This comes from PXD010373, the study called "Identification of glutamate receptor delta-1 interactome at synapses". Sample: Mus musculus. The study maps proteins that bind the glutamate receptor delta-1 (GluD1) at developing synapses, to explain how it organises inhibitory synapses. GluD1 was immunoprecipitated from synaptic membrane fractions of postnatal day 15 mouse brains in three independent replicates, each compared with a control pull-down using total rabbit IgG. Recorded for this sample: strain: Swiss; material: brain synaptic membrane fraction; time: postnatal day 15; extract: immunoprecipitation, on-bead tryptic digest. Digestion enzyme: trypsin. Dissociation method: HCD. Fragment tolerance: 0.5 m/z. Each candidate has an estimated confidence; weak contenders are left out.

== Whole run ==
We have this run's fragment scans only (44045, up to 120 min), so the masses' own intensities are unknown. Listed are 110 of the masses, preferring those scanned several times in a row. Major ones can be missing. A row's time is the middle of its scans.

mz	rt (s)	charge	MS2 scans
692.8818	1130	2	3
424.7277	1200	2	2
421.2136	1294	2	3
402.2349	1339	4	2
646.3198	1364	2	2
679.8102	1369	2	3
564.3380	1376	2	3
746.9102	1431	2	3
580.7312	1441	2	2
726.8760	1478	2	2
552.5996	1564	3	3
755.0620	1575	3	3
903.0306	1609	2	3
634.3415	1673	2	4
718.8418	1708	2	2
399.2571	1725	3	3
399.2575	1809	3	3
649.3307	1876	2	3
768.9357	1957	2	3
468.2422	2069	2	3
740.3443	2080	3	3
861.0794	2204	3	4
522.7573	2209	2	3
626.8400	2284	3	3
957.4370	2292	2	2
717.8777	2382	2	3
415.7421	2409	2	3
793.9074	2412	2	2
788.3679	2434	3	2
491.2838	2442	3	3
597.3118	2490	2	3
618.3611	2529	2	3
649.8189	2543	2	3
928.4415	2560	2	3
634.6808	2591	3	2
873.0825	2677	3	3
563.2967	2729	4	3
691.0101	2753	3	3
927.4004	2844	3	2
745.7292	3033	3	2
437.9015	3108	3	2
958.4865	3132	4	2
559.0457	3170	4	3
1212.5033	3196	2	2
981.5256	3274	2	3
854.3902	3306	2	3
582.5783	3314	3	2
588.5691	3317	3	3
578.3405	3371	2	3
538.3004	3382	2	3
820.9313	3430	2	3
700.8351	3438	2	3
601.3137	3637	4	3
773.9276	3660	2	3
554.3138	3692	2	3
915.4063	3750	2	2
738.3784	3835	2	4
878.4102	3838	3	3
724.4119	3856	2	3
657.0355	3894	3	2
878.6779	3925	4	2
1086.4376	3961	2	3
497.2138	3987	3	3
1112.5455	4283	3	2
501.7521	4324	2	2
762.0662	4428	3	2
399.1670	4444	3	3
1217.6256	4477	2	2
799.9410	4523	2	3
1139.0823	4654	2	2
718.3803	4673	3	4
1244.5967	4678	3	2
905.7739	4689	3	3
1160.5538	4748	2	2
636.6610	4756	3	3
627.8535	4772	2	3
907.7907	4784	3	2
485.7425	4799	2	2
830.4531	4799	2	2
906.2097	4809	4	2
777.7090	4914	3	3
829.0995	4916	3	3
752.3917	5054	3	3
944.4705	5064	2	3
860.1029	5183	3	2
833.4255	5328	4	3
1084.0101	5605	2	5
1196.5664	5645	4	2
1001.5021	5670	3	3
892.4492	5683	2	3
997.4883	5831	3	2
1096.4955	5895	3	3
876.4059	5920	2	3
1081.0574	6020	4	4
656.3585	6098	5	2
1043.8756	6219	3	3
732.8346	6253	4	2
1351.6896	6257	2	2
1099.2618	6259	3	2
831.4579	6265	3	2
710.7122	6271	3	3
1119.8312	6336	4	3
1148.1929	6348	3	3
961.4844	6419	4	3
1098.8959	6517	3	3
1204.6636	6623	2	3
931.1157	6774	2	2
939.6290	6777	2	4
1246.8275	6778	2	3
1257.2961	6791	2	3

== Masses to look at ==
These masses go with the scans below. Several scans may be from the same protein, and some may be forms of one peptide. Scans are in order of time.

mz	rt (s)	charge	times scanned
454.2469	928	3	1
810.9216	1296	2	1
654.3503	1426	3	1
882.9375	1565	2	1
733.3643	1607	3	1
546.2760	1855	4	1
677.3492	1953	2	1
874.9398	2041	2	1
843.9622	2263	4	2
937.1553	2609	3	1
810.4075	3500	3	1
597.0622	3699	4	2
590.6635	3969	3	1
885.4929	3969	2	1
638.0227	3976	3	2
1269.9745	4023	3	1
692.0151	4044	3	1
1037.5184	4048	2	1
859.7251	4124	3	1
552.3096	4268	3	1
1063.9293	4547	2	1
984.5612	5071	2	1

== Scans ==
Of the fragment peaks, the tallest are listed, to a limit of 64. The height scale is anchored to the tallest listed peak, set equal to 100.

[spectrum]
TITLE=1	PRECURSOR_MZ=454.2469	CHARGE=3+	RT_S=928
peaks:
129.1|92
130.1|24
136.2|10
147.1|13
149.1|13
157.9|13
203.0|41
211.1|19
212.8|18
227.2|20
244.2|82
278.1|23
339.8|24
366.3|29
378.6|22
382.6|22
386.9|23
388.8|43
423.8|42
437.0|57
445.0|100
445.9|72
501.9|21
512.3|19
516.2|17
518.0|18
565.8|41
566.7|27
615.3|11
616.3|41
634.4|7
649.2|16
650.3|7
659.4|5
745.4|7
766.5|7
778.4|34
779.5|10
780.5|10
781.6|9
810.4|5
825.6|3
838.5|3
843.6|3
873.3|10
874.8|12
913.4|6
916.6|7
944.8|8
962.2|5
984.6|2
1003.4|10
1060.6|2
Fragment ions: {"244.2": "y4++", "873.3": "y7", "501.9": "y8++", "565.8": "y9++", "615.3": "y10++", "984.6": "y8-H2O", "203.0": "a2", "616.3": "y5 or b5"}
Call: MVKEKEEAIQR 99%
Protein: Formin-like protein 2 (Fmnl2, A2APV2)

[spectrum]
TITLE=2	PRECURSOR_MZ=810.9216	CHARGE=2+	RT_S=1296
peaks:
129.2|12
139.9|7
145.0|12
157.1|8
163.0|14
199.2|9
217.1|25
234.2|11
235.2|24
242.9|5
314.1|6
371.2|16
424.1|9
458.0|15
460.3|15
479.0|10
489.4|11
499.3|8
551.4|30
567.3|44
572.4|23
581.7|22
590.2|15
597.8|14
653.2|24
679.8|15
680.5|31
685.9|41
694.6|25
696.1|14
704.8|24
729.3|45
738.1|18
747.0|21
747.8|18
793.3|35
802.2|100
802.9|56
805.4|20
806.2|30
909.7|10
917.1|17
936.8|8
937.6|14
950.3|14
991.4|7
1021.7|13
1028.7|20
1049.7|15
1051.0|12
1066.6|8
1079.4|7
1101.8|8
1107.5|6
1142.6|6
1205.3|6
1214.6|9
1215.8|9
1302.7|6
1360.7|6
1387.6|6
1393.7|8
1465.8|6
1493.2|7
Fragment ions: {"234.2": "y2", "371.2": "y3", "572.4": "y6", "1142.6": "y11", "1393.7": "y13", "936.8": "b8", "1049.7": "b9", "1387.6": "b13", "694.6": "b13++", "738.1": "b14++", "217.1": "y2-NH3", "805.4": "b7-H2O", "314.1": "a3", "129.2": "a1 or y1-H2O", "479.0": "y10++ or b4", "802.2": "precursor-H2O++"}
Call: RANHWSAIIGGSHSK 99%
Protein: Spondin-1 (Spon1, Q8VCC9)

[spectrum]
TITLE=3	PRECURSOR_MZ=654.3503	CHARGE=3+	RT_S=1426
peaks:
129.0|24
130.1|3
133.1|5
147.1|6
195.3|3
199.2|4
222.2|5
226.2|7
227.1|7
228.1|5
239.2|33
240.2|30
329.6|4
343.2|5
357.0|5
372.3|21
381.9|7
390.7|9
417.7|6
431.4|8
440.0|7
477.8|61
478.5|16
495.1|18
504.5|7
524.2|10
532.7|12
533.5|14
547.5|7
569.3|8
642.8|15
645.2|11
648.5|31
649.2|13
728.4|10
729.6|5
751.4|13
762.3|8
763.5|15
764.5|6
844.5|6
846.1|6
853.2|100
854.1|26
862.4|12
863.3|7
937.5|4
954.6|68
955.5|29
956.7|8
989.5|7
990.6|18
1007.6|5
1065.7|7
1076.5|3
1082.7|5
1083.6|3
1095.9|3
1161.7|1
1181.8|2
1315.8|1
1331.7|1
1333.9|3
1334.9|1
Fragment ions: {"147.1": "y1", "372.3": "y3", "728.4": "y7", "954.6": "y9", "477.8": "y9++", "1082.7": "y10", "1181.8": "y11", "853.2": "y16++", "569.3": "y16+++", "226.2": "b4++", "390.7": "b7++", "1007.6": "b9", "937.5": "y9-NH3", "239.2": "b2-H2O", "762.3": "b7-H2O", "763.5": "b7-NH3", "862.4": "b8-NH3", "989.5": "b9-H2O", "990.6": "b9-NH3", "1331.7": "b12-NH3", "129.0": "y1-H2O or b2++", "648.5": "precursor-H2O+++", "729.6": "y7 iso1", "764.5": "b7-NH3 iso1", "863.3": "b8-NH3 iso1", "955.5": "y9 iso1", "1083.6": "y10 iso1"}
Call: QKPPEAEVQPEDGALPKK 90%
Protein: A-kinase anchor protein 5 (Akap5, D3YVF0)

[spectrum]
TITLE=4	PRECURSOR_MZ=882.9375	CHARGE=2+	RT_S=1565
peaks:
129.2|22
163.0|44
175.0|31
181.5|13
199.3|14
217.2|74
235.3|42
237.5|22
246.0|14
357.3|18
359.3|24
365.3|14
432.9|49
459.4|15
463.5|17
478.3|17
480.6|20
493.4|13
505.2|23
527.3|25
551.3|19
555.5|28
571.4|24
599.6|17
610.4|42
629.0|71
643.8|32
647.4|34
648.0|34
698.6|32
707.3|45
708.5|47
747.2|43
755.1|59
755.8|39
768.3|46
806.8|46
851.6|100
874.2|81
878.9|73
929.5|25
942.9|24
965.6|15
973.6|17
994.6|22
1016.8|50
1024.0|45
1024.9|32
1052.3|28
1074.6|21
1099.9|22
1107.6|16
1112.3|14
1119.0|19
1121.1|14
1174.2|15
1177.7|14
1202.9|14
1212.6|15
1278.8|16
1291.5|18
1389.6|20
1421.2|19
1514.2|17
Fragment ions: {"505.2": "y4", "747.2": "y6", "973.6": "y8", "1074.6": "y9", "1278.8": "y11", "175.0": "b2", "246.0": "b3", "359.3": "b4", "129.2": "y1-H2O", "478.3": "y8-H2O++", "1389.6": "y12-NH3", "459.4": "a5", "874.2": "precursor-H2O++"}
Call: SSAIQM(ox)GTPELEKETK 90%
Protein: A-kinase anchor protein 5 (Akap5, D3YVF0)

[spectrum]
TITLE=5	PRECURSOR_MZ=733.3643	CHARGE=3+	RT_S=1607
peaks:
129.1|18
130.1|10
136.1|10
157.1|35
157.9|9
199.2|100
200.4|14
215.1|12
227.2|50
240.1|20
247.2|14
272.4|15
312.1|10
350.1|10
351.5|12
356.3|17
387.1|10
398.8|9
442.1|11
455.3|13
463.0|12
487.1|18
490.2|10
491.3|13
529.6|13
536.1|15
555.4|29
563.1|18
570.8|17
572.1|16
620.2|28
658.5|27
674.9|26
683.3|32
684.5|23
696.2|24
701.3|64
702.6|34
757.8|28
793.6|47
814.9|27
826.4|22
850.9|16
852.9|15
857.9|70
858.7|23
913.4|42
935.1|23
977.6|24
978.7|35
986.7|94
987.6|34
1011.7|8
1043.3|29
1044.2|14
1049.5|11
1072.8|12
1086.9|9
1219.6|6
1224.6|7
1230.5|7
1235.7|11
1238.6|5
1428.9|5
Fragment ions: {"555.4": "y5", "683.3": "y6", "563.1": "y10++", "701.3": "y12++", "757.8": "y13++", "793.6": "y14++", "529.6": "y14+++", "857.9": "y15++", "986.7": "y17++", "1043.3": "y18++", "227.2": "b2", "356.3": "b3", "129.1": "y1-H2O", "977.6": "y17-H2O++", "199.2": "a2"}
Call: LLEQEALM(ox)EQQDAKSPSHK 99%
Protein: Formin-like protein 2 (Fmnl2, A2APV2)

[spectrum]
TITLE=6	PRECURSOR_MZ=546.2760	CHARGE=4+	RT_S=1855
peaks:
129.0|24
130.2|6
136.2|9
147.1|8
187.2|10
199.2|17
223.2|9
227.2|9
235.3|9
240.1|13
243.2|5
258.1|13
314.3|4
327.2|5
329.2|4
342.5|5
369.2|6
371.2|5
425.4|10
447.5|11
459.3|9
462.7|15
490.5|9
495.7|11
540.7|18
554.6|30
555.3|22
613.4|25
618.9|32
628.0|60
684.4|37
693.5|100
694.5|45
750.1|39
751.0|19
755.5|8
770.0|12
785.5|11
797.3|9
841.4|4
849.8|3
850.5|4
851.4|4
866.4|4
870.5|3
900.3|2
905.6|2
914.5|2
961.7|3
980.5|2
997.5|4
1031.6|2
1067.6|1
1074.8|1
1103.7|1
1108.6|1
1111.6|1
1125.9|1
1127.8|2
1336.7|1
Relative to scan 5, this peptide measures about 16.00 Da lighter. Shared peaks include scan 5's b2. Moved by the same mass, divided by the ion's charge: scan 5's y12++ to 693.5, y13++ to 750.1, y14++ to 785.5.
Fragment ions: {"147.1": "y1", "371.2": "y3", "342.5": "y6++", "997.5": "y9", "628.0": "y11++", "693.5": "y12++", "462.7": "y12+++", "750.1": "y13++", "785.5": "y14++", "227.2": "b2", "613.4": "b5", "684.4": "b6", "797.3": "b7", "129.0": "y1-H2O", "490.5": "y9-H2O++", "554.6": "y10-H2O++", "618.9": "y11-H2O++", "199.2": "a2"}
Call: LLEQEALMEQQDAKSPSHK 99%
Protein: Formin-like protein 2 (Fmnl2, A2APV2)

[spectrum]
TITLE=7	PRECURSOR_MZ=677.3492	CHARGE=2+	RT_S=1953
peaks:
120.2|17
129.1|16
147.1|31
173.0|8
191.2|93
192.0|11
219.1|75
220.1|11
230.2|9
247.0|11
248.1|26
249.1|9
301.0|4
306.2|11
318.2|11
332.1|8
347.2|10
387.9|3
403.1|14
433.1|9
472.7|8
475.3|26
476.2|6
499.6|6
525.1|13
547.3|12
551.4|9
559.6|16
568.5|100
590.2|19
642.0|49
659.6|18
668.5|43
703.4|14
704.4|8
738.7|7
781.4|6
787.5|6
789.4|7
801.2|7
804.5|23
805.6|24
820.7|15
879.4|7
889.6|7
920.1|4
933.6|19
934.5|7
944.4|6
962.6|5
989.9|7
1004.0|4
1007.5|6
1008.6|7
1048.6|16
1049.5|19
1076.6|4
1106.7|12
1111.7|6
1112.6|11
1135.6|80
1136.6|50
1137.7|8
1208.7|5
Fragment ions: {"147.1": "y1", "248.1": "y2", "347.2": "y3", "475.3": "y4", "703.4": "y6", "804.5": "y7", "933.6": "y8", "1048.6": "y9", "525.1": "y9++", "1135.6": "y10", "568.5": "y10++", "642.0": "y11++", "219.1": "b2", "306.2": "b3", "879.4": "b8", "1007.5": "b9", "1106.7": "b10", "129.1": "y1-H2O", "230.2": "y2-H2O", "787.5": "y7-NH3", "403.1": "b4-H2O", "191.2": "a2", "668.5": "precursor-H2O++", "120.2": "imm. F", "476.2": "y4 iso1", "704.4": "y6 iso1", "934.5": "y8 iso1", "1136.6": "y10 iso1"}
Call: AFSDETLDKVTK 99%
Protein: Spondin-1 (Spon1, Q8VCC9)

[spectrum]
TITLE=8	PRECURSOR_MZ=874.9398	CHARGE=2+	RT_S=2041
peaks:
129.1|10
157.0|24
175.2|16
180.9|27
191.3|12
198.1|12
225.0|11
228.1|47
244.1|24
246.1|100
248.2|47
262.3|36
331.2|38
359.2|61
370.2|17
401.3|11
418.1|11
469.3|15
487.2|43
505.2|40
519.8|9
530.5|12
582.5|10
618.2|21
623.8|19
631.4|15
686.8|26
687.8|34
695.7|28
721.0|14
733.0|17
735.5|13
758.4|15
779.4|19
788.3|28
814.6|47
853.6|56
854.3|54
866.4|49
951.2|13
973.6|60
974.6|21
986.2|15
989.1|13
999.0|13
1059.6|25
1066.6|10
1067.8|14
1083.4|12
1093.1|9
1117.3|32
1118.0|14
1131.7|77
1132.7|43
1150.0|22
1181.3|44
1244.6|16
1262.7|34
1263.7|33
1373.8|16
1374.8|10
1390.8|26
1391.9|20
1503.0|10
Relative to scan 4, this peptide measures about 16.00 Da lighter. Recurring here: that scan's b2, b3, b4, y4 and y8. Shifted by that mass: scan 4's y11 to 1262.7.
Fragment ions: {"248.2": "y2", "505.2": "y4", "973.6": "y8", "1131.7": "y10", "1262.7": "y11", "1390.8": "y12", "175.2": "b2", "246.1": "b3", "359.2": "b4", "487.2": "b5", "618.2": "b6", "1244.6": "b12", "129.1": "y1-H2O", "1373.8": "y12-NH3", "157.0": "b2-H2O", "228.1": "b3-H2O", "469.3": "b5-H2O", "758.4": "b8-H2O", "331.2": "a4", "866.4": "precursor-H2O++", "974.6": "y8 iso1", "1132.7": "y10 iso1", "1263.7": "y11 iso1", "1374.8": "y12-NH3 iso1", "1391.9": "y12 iso1"}
Call: SSAIQMGTPELEKETK 99%
Protein: A-kinase anchor protein 5 (Akap5, D3YVF0)

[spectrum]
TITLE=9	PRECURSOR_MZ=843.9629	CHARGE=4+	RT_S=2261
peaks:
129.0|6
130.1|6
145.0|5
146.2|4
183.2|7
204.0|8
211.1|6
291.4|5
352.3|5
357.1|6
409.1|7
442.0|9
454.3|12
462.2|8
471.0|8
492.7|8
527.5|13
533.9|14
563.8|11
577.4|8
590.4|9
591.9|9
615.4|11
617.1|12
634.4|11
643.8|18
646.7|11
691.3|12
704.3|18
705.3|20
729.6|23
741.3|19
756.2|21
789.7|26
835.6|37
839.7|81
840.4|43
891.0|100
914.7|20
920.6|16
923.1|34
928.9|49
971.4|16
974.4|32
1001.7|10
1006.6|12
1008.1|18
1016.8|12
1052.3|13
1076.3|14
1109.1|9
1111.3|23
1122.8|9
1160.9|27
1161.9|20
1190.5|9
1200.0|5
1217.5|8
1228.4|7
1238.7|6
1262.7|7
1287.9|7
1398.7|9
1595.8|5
Fragment ions: {"357.1": "y3", "454.3": "y4", "471.0": "y8++", "527.5": "y9++", "1238.7": "y22++", "891.0": "y24+++", "928.9": "y25+++", "971.4": "y26+++", "1052.3": "y28+++", "462.2": "b4", "590.4": "b5", "704.3": "b6", "1111.3": "b20++", "741.3": "b20+++", "1160.9": "b21++", "1217.5": "b22++", "129.0": "y1-H2O", "1076.3": "y29+++ or b29+++", "839.7": "precursor-H2O++++"}
Call: FADQKNPPNQSSNERPPSLLVIETKKPPLK 90%
Protein: U2 snRNP-associated SURP motif-containing protein (U2surp, Q6NV83)

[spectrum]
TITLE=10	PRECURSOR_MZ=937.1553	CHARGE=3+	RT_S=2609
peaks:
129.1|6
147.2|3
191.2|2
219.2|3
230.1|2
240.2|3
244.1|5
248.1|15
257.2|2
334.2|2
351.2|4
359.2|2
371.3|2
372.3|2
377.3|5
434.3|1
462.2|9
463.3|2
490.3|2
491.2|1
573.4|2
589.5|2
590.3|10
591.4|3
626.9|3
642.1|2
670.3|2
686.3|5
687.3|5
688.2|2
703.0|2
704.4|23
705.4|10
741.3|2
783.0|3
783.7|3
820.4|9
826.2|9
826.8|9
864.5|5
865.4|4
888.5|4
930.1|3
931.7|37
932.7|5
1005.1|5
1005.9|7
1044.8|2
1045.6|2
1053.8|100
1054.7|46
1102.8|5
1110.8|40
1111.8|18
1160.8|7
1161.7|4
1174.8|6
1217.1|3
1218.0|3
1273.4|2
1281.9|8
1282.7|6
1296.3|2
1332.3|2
Compared with scan 9, this peptide measures about 563.38 Da lighter. Shared peaks include that scan's b4, b5, b6, b21++ and b22++.
Fragment ions: {"147.2": "y1", "248.1": "y2", "377.3": "y3", "490.3": "y4", "626.9": "y11++", "1005.1": "y18++", "1053.8": "y19++", "1110.8": "y20++", "1174.8": "y21++", "826.2": "y22+++", "219.2": "b2", "334.2": "b3", "462.2": "b4", "590.3": "b5", "704.4": "b6", "1160.8": "b21++", "1217.1": "b22++", "1281.9": "b23++", "129.1": "y1-H2O", "230.1": "y2-H2O", "686.3": "b6-H2O", "687.3": "b6-NH3", "463.3": "b4 iso1", "591.4": "b5 iso1", "688.2": "b6-NH3 iso1", "705.4": "b6 iso1"}
Call: FADQKNPPNQSSNERPPSLLVIETK 99%
Protein: U2 snRNP-associated SURP motif-containing protein (U2surp, Q6NV83)

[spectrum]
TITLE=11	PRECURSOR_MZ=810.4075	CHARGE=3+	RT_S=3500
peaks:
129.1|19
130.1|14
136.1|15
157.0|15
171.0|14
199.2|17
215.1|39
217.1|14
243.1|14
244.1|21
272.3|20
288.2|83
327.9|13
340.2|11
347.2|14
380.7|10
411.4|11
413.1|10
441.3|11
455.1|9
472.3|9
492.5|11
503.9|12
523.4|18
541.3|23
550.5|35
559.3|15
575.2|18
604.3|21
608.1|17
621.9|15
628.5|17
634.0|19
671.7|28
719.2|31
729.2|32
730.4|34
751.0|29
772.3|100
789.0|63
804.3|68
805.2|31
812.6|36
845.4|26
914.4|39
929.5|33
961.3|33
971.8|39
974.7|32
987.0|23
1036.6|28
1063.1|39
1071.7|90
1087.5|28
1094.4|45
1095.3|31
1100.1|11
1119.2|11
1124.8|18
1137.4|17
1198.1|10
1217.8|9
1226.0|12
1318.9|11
Fragment ions: {"288.2": "y2", "730.4": "y6", "845.4": "y7", "974.7": "y8", "1087.5": "y9", "772.3": "y20+++", "523.4": "b4", "914.4": "b7", "550.5": "b9++", "671.7": "b12++", "1071.7": "b19++", "157.0": "y1-H2O", "604.3": "b5-H2O", "1119.2": "b20-H2O++", "608.1": "b10++ or y11++", "804.3": "precursor-H2O+++", "136.1": "imm. Y"}
Call: DNRHVYEGKDGAIEDIITDLR 99%
Protein: a variant or close relative of Formin-like protein 2 (Fmnl2, A2APV2)

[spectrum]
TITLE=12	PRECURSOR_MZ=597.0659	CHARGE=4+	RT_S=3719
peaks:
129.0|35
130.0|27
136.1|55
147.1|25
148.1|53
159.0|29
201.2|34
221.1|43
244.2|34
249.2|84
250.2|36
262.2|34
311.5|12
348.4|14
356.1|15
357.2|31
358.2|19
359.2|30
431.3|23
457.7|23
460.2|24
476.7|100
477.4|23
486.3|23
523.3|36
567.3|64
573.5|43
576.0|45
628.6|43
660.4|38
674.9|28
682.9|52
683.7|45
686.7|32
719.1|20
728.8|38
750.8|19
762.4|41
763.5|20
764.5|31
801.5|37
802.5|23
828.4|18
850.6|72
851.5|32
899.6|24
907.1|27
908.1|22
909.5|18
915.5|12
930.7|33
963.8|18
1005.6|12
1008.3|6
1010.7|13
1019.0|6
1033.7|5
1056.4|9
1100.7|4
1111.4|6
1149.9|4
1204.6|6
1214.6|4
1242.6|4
Fragment ions: {"147.1": "y1", "359.2": "y3", "460.2": "y4", "573.5": "y5", "686.7": "y6", "801.5": "y7", "930.7": "y8", "523.3": "b4", "262.2": "b4++", "457.7": "b7++", "1214.6": "b10", "728.8": "b13++", "850.6": "b15++", "907.1": "b16++", "963.8": "b17++", "486.3": "b8++ or b13+++", "136.1": "imm. Y", "802.5": "y7 iso1"}
Call: DNRHVYEGKDGAIEDIITVLK 99%
Protein: a variant or close relative of Formin-like protein 2 (Fmnl2, A2APV2)

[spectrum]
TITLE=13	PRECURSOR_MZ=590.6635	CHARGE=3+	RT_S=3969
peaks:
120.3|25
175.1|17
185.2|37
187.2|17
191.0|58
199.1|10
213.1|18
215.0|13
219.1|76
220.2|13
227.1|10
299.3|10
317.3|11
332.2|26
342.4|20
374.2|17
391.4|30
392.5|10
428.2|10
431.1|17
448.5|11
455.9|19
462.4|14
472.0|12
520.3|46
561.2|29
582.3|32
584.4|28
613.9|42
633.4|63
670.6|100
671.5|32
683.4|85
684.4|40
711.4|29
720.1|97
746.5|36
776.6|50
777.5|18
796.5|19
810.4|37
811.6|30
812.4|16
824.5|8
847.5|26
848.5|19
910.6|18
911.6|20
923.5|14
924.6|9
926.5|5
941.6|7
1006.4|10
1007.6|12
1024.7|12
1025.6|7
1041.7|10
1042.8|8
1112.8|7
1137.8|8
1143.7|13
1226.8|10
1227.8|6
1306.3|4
Fragment ions: {"175.1": "y1", "374.2": "y3", "683.4": "y6", "796.5": "y7", "910.6": "y8", "455.9": "y8++", "1041.7": "y9", "1112.8": "y10", "1226.8": "y11", "613.9": "y11++", "670.6": "y12++", "720.1": "y13++", "776.6": "y14++", "219.1": "b2", "332.2": "b3", "191.0": "a2", "431.1": "b4 or b8++", "684.4": "y6 iso1", "1042.8": "y9 iso1", "1227.8": "y11 iso1"}
Call: FAIVLNAMNLPPDKAR 99%
Protein: Formin-like protein 2 (Fmnl2, A2APV2)

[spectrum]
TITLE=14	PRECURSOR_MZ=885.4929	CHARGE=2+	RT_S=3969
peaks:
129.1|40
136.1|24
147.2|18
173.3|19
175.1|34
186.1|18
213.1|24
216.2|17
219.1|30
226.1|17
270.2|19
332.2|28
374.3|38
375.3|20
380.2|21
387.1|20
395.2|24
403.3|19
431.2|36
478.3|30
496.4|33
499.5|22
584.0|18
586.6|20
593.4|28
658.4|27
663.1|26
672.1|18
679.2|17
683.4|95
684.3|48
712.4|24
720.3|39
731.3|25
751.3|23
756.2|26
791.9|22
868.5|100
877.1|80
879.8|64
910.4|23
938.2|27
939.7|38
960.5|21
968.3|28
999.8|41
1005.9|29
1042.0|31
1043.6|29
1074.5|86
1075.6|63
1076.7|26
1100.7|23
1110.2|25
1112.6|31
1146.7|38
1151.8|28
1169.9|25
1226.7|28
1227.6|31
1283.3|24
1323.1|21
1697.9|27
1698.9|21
Same neutral mass as scan 13, at another charge and at about the same time. Shared peaks include scan 13's b3, y1, y3, y6, y8, y10, y11 and y13++.
Fragment ions: {"175.1": "y1", "374.3": "y3", "683.4": "y6", "910.4": "y8", "1112.6": "y10", "1226.7": "y11", "720.3": "y13++", "219.1": "b2", "332.2": "b3", "431.2": "b4", "658.4": "b6", "712.4": "b7-NH3", "403.3": "a4", "684.3": "y6 iso1"}
Call: FAIVLNAMNLPPDKAR 99%
Protein: Formin-like protein 2 (Fmnl2, A2APV2)

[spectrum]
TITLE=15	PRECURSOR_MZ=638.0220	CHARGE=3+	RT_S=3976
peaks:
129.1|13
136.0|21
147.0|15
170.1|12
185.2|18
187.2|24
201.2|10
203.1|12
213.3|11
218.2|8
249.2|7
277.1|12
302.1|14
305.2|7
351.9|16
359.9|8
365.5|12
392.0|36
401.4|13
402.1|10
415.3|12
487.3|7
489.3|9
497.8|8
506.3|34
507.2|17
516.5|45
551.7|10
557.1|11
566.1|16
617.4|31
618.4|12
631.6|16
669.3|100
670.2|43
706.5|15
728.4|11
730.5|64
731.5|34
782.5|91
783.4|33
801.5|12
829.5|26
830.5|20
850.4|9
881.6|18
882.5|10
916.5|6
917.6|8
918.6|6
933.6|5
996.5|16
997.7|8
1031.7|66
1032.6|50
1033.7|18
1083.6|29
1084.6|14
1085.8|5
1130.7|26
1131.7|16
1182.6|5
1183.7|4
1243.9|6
Fragment ions: {"147.0": "y1", "218.2": "y2", "305.2": "y3", "506.3": "y5", "669.3": "y6", "782.5": "y7", "881.6": "y8", "996.5": "y9", "1083.6": "y10", "1182.6": "y11", "185.2": "b2", "617.4": "b5", "730.5": "b6", "829.5": "b7", "415.3": "b7++", "916.5": "b8", "1031.7": "b9", "516.5": "b9++", "1130.7": "b10", "566.1": "b10++", "1243.9": "b11", "129.1": "y1-H2O", "201.2": "y2-NH3", "489.3": "y5-NH3", "557.1": "b10-H2O++", "392.0": "y4 or y7++", "136.0": "imm. Y", "618.4": "b5 iso1", "670.2": "y6 iso1", "731.5": "b6 iso1", "783.4": "y7 iso1", "882.5": "y8 iso1", "997.7": "y9 iso1", "1032.6": "b9 iso1", "1084.6": "y10 iso1", "1131.7": "b10 iso1", "1183.7": "y11 iso1"}
Call: IARLYLVSDVLYNSSAK 99%
Protein: U2 snRNP-associated SURP motif-containing protein (U2surp, Q6NV83)

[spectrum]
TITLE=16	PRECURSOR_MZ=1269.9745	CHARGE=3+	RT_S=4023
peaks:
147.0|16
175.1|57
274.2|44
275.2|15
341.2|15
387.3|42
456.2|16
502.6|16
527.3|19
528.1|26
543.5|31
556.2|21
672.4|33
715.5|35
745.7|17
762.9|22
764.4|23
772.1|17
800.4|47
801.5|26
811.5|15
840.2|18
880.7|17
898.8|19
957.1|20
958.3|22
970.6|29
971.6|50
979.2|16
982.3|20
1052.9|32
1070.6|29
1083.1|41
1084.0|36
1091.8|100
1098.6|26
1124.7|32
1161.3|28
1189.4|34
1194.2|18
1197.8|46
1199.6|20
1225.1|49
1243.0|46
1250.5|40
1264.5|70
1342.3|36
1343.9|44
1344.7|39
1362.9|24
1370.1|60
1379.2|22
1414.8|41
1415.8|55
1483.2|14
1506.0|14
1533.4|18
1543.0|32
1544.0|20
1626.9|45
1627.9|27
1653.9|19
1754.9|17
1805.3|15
Fragment ions: {"175.1": "y1", "274.2": "y2", "387.3": "y3", "543.5": "y5", "672.4": "y6", "800.4": "y7", "970.6": "y9", "1098.6": "y10", "1199.6": "y11", "1343.9": "y13", "1414.8": "y14", "1543.0": "y15", "772.1": "y15++", "1091.8": "y21++", "1370.1": "y26++", "715.5": "b7", "1070.6": "b10", "1626.9": "b15", "1197.8": "b22++", "1124.7": "b21-H2O++", "1264.5": "precursor-H2O+++", "801.5": "y7 iso1", "1344.7": "y13 iso1", "1544.0": "y15 iso1", "1627.9": "b15 iso1"}
Call: VQGEADDLEIKAQTQPDDQAIQAGSTQGLQEGVLVR 90%
Protein: A-kinase anchor protein 5 (Akap5, D3YVF0)

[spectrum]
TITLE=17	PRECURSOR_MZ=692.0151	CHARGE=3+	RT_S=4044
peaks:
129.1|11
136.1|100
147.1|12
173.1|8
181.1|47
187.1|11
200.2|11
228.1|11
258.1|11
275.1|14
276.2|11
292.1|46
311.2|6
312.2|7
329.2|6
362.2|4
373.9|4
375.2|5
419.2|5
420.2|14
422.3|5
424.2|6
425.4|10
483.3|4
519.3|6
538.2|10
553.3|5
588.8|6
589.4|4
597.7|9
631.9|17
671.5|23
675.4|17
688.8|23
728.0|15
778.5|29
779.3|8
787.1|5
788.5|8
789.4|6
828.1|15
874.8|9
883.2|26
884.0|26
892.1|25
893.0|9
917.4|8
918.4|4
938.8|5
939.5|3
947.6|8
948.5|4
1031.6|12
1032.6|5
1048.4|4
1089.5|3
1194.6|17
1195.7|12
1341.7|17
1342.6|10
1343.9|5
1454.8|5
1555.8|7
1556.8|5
Fragment ions: {"147.1": "y1", "276.2": "y2", "375.2": "y3", "538.2": "y4", "675.4": "y5", "788.5": "y6", "917.4": "y7", "1031.6": "y8", "1194.6": "y9", "597.7": "y9++", "1341.7": "y10", "671.5": "y10++", "1454.8": "y11", "728.0": "y11++", "1555.8": "y12", "778.5": "y12++", "828.1": "y13++", "892.1": "y14++", "292.1": "b2", "420.2": "b3", "519.3": "b4", "129.1": "y1-H2O", "258.1": "y2-H2O", "883.2": "y14-H2O++", "275.1": "b2-NH3", "136.1": "imm. Y", "918.4": "y7 iso1", "1032.6": "y8 iso1", "1195.7": "y9 iso1", "1342.6": "y10 iso1", "1556.8": "y12 iso1"}
Call: YQQVTLFYNELHYVEK 99%
Protein: Formin-like protein 2 (Fmnl2, A2APV2)

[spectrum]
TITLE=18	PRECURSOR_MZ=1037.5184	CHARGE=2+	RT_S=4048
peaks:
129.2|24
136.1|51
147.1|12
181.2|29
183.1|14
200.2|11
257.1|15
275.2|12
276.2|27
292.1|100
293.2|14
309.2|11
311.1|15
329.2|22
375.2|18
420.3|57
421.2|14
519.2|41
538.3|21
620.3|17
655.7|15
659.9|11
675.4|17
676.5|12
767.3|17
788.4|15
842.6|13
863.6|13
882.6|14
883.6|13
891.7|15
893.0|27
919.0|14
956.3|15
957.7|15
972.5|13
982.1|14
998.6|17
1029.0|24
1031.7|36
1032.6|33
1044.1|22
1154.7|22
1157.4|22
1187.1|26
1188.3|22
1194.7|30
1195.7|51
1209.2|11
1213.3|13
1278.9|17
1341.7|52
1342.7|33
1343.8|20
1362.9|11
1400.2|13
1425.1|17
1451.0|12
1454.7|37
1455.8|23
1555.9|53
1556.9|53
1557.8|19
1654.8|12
The same neutral mass as scan 17, in a different charge state and at about the same time. Recurring here: scan 17's y4, y5, y6, y8, y9, y10, y11 and y12.
Fragment ions: {"147.1": "y1", "276.2": "y2", "375.2": "y3", "538.3": "y4", "675.4": "y5", "788.4": "y6", "1031.7": "y8", "1194.7": "y9", "1341.7": "y10", "1454.7": "y11", "1555.9": "y12", "1654.8": "y13", "956.3": "y15++", "292.1": "b2", "420.3": "b3", "519.2": "b4", "620.3": "b5", "1157.4": "b9", "129.2": "y1-H2O", "275.2": "b2-NH3", "863.6": "b7-NH3", "421.2": "b3 iso1", "1342.7": "y10 iso1", "1455.8": "y11 iso1", "1556.9": "y12 iso1"}
Call: YQQVTLFYNELHYVEK 99%
Protein: Formin-like protein 2 (Fmnl2, A2APV2)

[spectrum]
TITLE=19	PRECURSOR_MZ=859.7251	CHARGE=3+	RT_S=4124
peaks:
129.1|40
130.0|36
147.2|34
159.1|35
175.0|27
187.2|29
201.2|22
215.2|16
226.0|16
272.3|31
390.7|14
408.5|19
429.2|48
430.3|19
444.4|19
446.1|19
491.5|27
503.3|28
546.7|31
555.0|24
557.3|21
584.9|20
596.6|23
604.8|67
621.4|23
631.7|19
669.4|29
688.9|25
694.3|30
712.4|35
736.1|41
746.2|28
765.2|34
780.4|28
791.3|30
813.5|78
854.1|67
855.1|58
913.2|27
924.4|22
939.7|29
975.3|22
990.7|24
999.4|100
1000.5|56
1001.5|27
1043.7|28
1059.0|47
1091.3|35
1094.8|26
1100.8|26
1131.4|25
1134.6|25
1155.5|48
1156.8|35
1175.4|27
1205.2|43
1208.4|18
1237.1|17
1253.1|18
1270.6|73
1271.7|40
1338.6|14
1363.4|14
Fragment ions: none made
Call: no confident match

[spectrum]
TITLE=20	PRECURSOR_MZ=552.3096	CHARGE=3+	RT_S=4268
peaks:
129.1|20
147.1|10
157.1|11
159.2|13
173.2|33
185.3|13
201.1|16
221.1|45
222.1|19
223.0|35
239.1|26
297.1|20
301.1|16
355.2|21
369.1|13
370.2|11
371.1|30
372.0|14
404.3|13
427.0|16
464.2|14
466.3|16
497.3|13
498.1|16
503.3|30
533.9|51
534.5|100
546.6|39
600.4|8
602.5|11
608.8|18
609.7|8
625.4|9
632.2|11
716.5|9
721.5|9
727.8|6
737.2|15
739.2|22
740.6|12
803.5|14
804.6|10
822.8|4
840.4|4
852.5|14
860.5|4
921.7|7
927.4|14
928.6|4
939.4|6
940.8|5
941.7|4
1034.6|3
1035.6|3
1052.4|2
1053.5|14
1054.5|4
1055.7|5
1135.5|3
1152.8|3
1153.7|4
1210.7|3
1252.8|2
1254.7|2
Fragment ions: {"147.1": "y1", "404.3": "y3", "503.3": "y4", "602.5": "y5", "716.5": "y6", "803.5": "y7", "608.8": "y10++", "739.2": "b6", "852.5": "b7", "427.0": "b7++", "939.4": "b8", "1053.5": "b9", "1152.8": "b10", "129.1": "y1-H2O", "1135.5": "b10-NH3", "546.6": "precursor-H2O+++", "1054.5": "b9 iso1"}
Call: (pyro)-QTLLHYISNVVKEK 99%
Protein: Formin-like protein 2 (Fmnl2, A2APV2)

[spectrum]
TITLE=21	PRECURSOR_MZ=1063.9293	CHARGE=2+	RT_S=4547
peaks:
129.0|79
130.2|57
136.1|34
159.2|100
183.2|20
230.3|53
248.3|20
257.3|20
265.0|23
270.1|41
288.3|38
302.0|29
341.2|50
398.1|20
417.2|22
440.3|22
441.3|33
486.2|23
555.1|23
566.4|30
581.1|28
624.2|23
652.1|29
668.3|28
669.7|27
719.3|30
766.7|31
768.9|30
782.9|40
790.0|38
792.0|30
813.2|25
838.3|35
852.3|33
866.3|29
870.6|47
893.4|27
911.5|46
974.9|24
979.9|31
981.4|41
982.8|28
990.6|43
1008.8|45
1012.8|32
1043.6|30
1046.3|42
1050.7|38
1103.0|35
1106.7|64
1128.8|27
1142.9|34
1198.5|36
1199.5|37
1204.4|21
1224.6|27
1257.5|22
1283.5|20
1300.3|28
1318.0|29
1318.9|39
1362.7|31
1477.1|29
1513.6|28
Fragment ions: none made
Call: no peptide assigned

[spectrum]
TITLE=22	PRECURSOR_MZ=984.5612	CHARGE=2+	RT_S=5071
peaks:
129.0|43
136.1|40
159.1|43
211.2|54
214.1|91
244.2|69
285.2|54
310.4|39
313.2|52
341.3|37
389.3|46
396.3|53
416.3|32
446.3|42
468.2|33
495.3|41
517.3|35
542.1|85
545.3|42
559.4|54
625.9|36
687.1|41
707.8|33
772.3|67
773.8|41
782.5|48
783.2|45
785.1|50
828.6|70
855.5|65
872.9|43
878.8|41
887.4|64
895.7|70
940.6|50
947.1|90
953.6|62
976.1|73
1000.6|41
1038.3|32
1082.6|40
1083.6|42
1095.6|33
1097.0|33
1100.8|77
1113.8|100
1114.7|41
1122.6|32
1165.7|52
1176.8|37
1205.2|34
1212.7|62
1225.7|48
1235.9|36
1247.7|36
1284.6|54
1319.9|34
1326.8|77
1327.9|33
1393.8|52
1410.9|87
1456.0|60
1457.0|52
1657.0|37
Fragment ions: {"416.3": "y3", "545.3": "y4", "887.4": "y7", "1000.6": "y8", "1113.8": "y9", "1212.7": "y10", "1326.8": "y11", "1456.0": "y12", "785.1": "y13++", "828.6": "y14++", "214.1": "b3", "313.2": "b4", "855.5": "b9", "495.3": "b6-H2O", "285.2": "y2-H2O or a4", "1114.7": "y9 iso1", "1327.9": "y11 iso1", "1457.0": "y12 iso1"}
Call: AAAVSLENVLLDVKELQR 99%
Protein: Formin-like protein 2 (Fmnl2, A2APV2)

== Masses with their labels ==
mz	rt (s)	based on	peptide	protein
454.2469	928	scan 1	MVKEKEEAIQR	Fmnl2
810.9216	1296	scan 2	RANHWSAIIGGSHSK	Spon1
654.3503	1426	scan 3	QKPPEAEVQPEDGALPKK	Akap5
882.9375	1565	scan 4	SSAIQM(ox)GTPELEKETK	Akap5
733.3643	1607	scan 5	LLEQEALM(ox)EQQDAKSPSHK	Fmnl2
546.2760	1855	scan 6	LLEQEALMEQQDAKSPSHK	Fmnl2
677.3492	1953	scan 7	AFSDETLDKVTK	Spon1
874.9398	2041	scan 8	SSAIQMGTPELEKETK	Akap5
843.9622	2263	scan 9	FADQKNPPNQSSNERPPSLLVIETKKPPLK	U2surp
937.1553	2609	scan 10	FADQKNPPNQSSNERPPSLLVIETK	U2surp
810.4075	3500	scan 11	DNRHVYEGKDGAIEDIITDLR	a variant or close relative of Fmnl2
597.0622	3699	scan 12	DNRHVYEGKDGAIEDIITVLK	a variant or close relative of Fmnl2
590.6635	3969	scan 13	FAIVLNAMNLPPDKAR	Fmnl2
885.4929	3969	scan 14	FAIVLNAMNLPPDKAR	Fmnl2
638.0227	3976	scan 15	IARLYLVSDVLYNSSAK	U2surp
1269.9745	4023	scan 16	VQGEADDLEIKAQTQPDDQAIQAGSTQGLQEGVLVR	Akap5
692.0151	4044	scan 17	YQQVTLFYNELHYVEK	Fmnl2
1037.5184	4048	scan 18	YQQVTLFYNELHYVEK	Fmnl2
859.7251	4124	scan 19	not assigned	-
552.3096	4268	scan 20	(pyro)-QTLLHYISNVVKEK	Fmnl2
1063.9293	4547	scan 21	not assigned	-
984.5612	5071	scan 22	AAAVSLENVLLDVKELQR	Fmnl2

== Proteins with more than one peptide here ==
- Scans 1, 5, 6, 11, 12, 13, 14, 17, 18, 20 and 22: 8 peptides of Formin-like protein 2 (Fmnl2, A2APV2) or of its close relatives.
- Scans 2 and 7: 2 peptides of Spondin-1 (Spon1, Q8VCC9). These scans cover residues 28-39 and 227-241 of its 807 residues.
- Scans 3, 4, 8 and 16: 3 peptides of A-kinase anchor protein 5 (Akap5, D3YVF0). These scans cover residues 96-113, 147-182 and 213-228 of its 745 residues.
- Scans 9, 10 and 15: 3 peptides of U2 snRNP-associated SURP motif-containing protein (U2surp, Q6NV83). These scans cover residues 164-193 and 592-608 of its 1029 residues.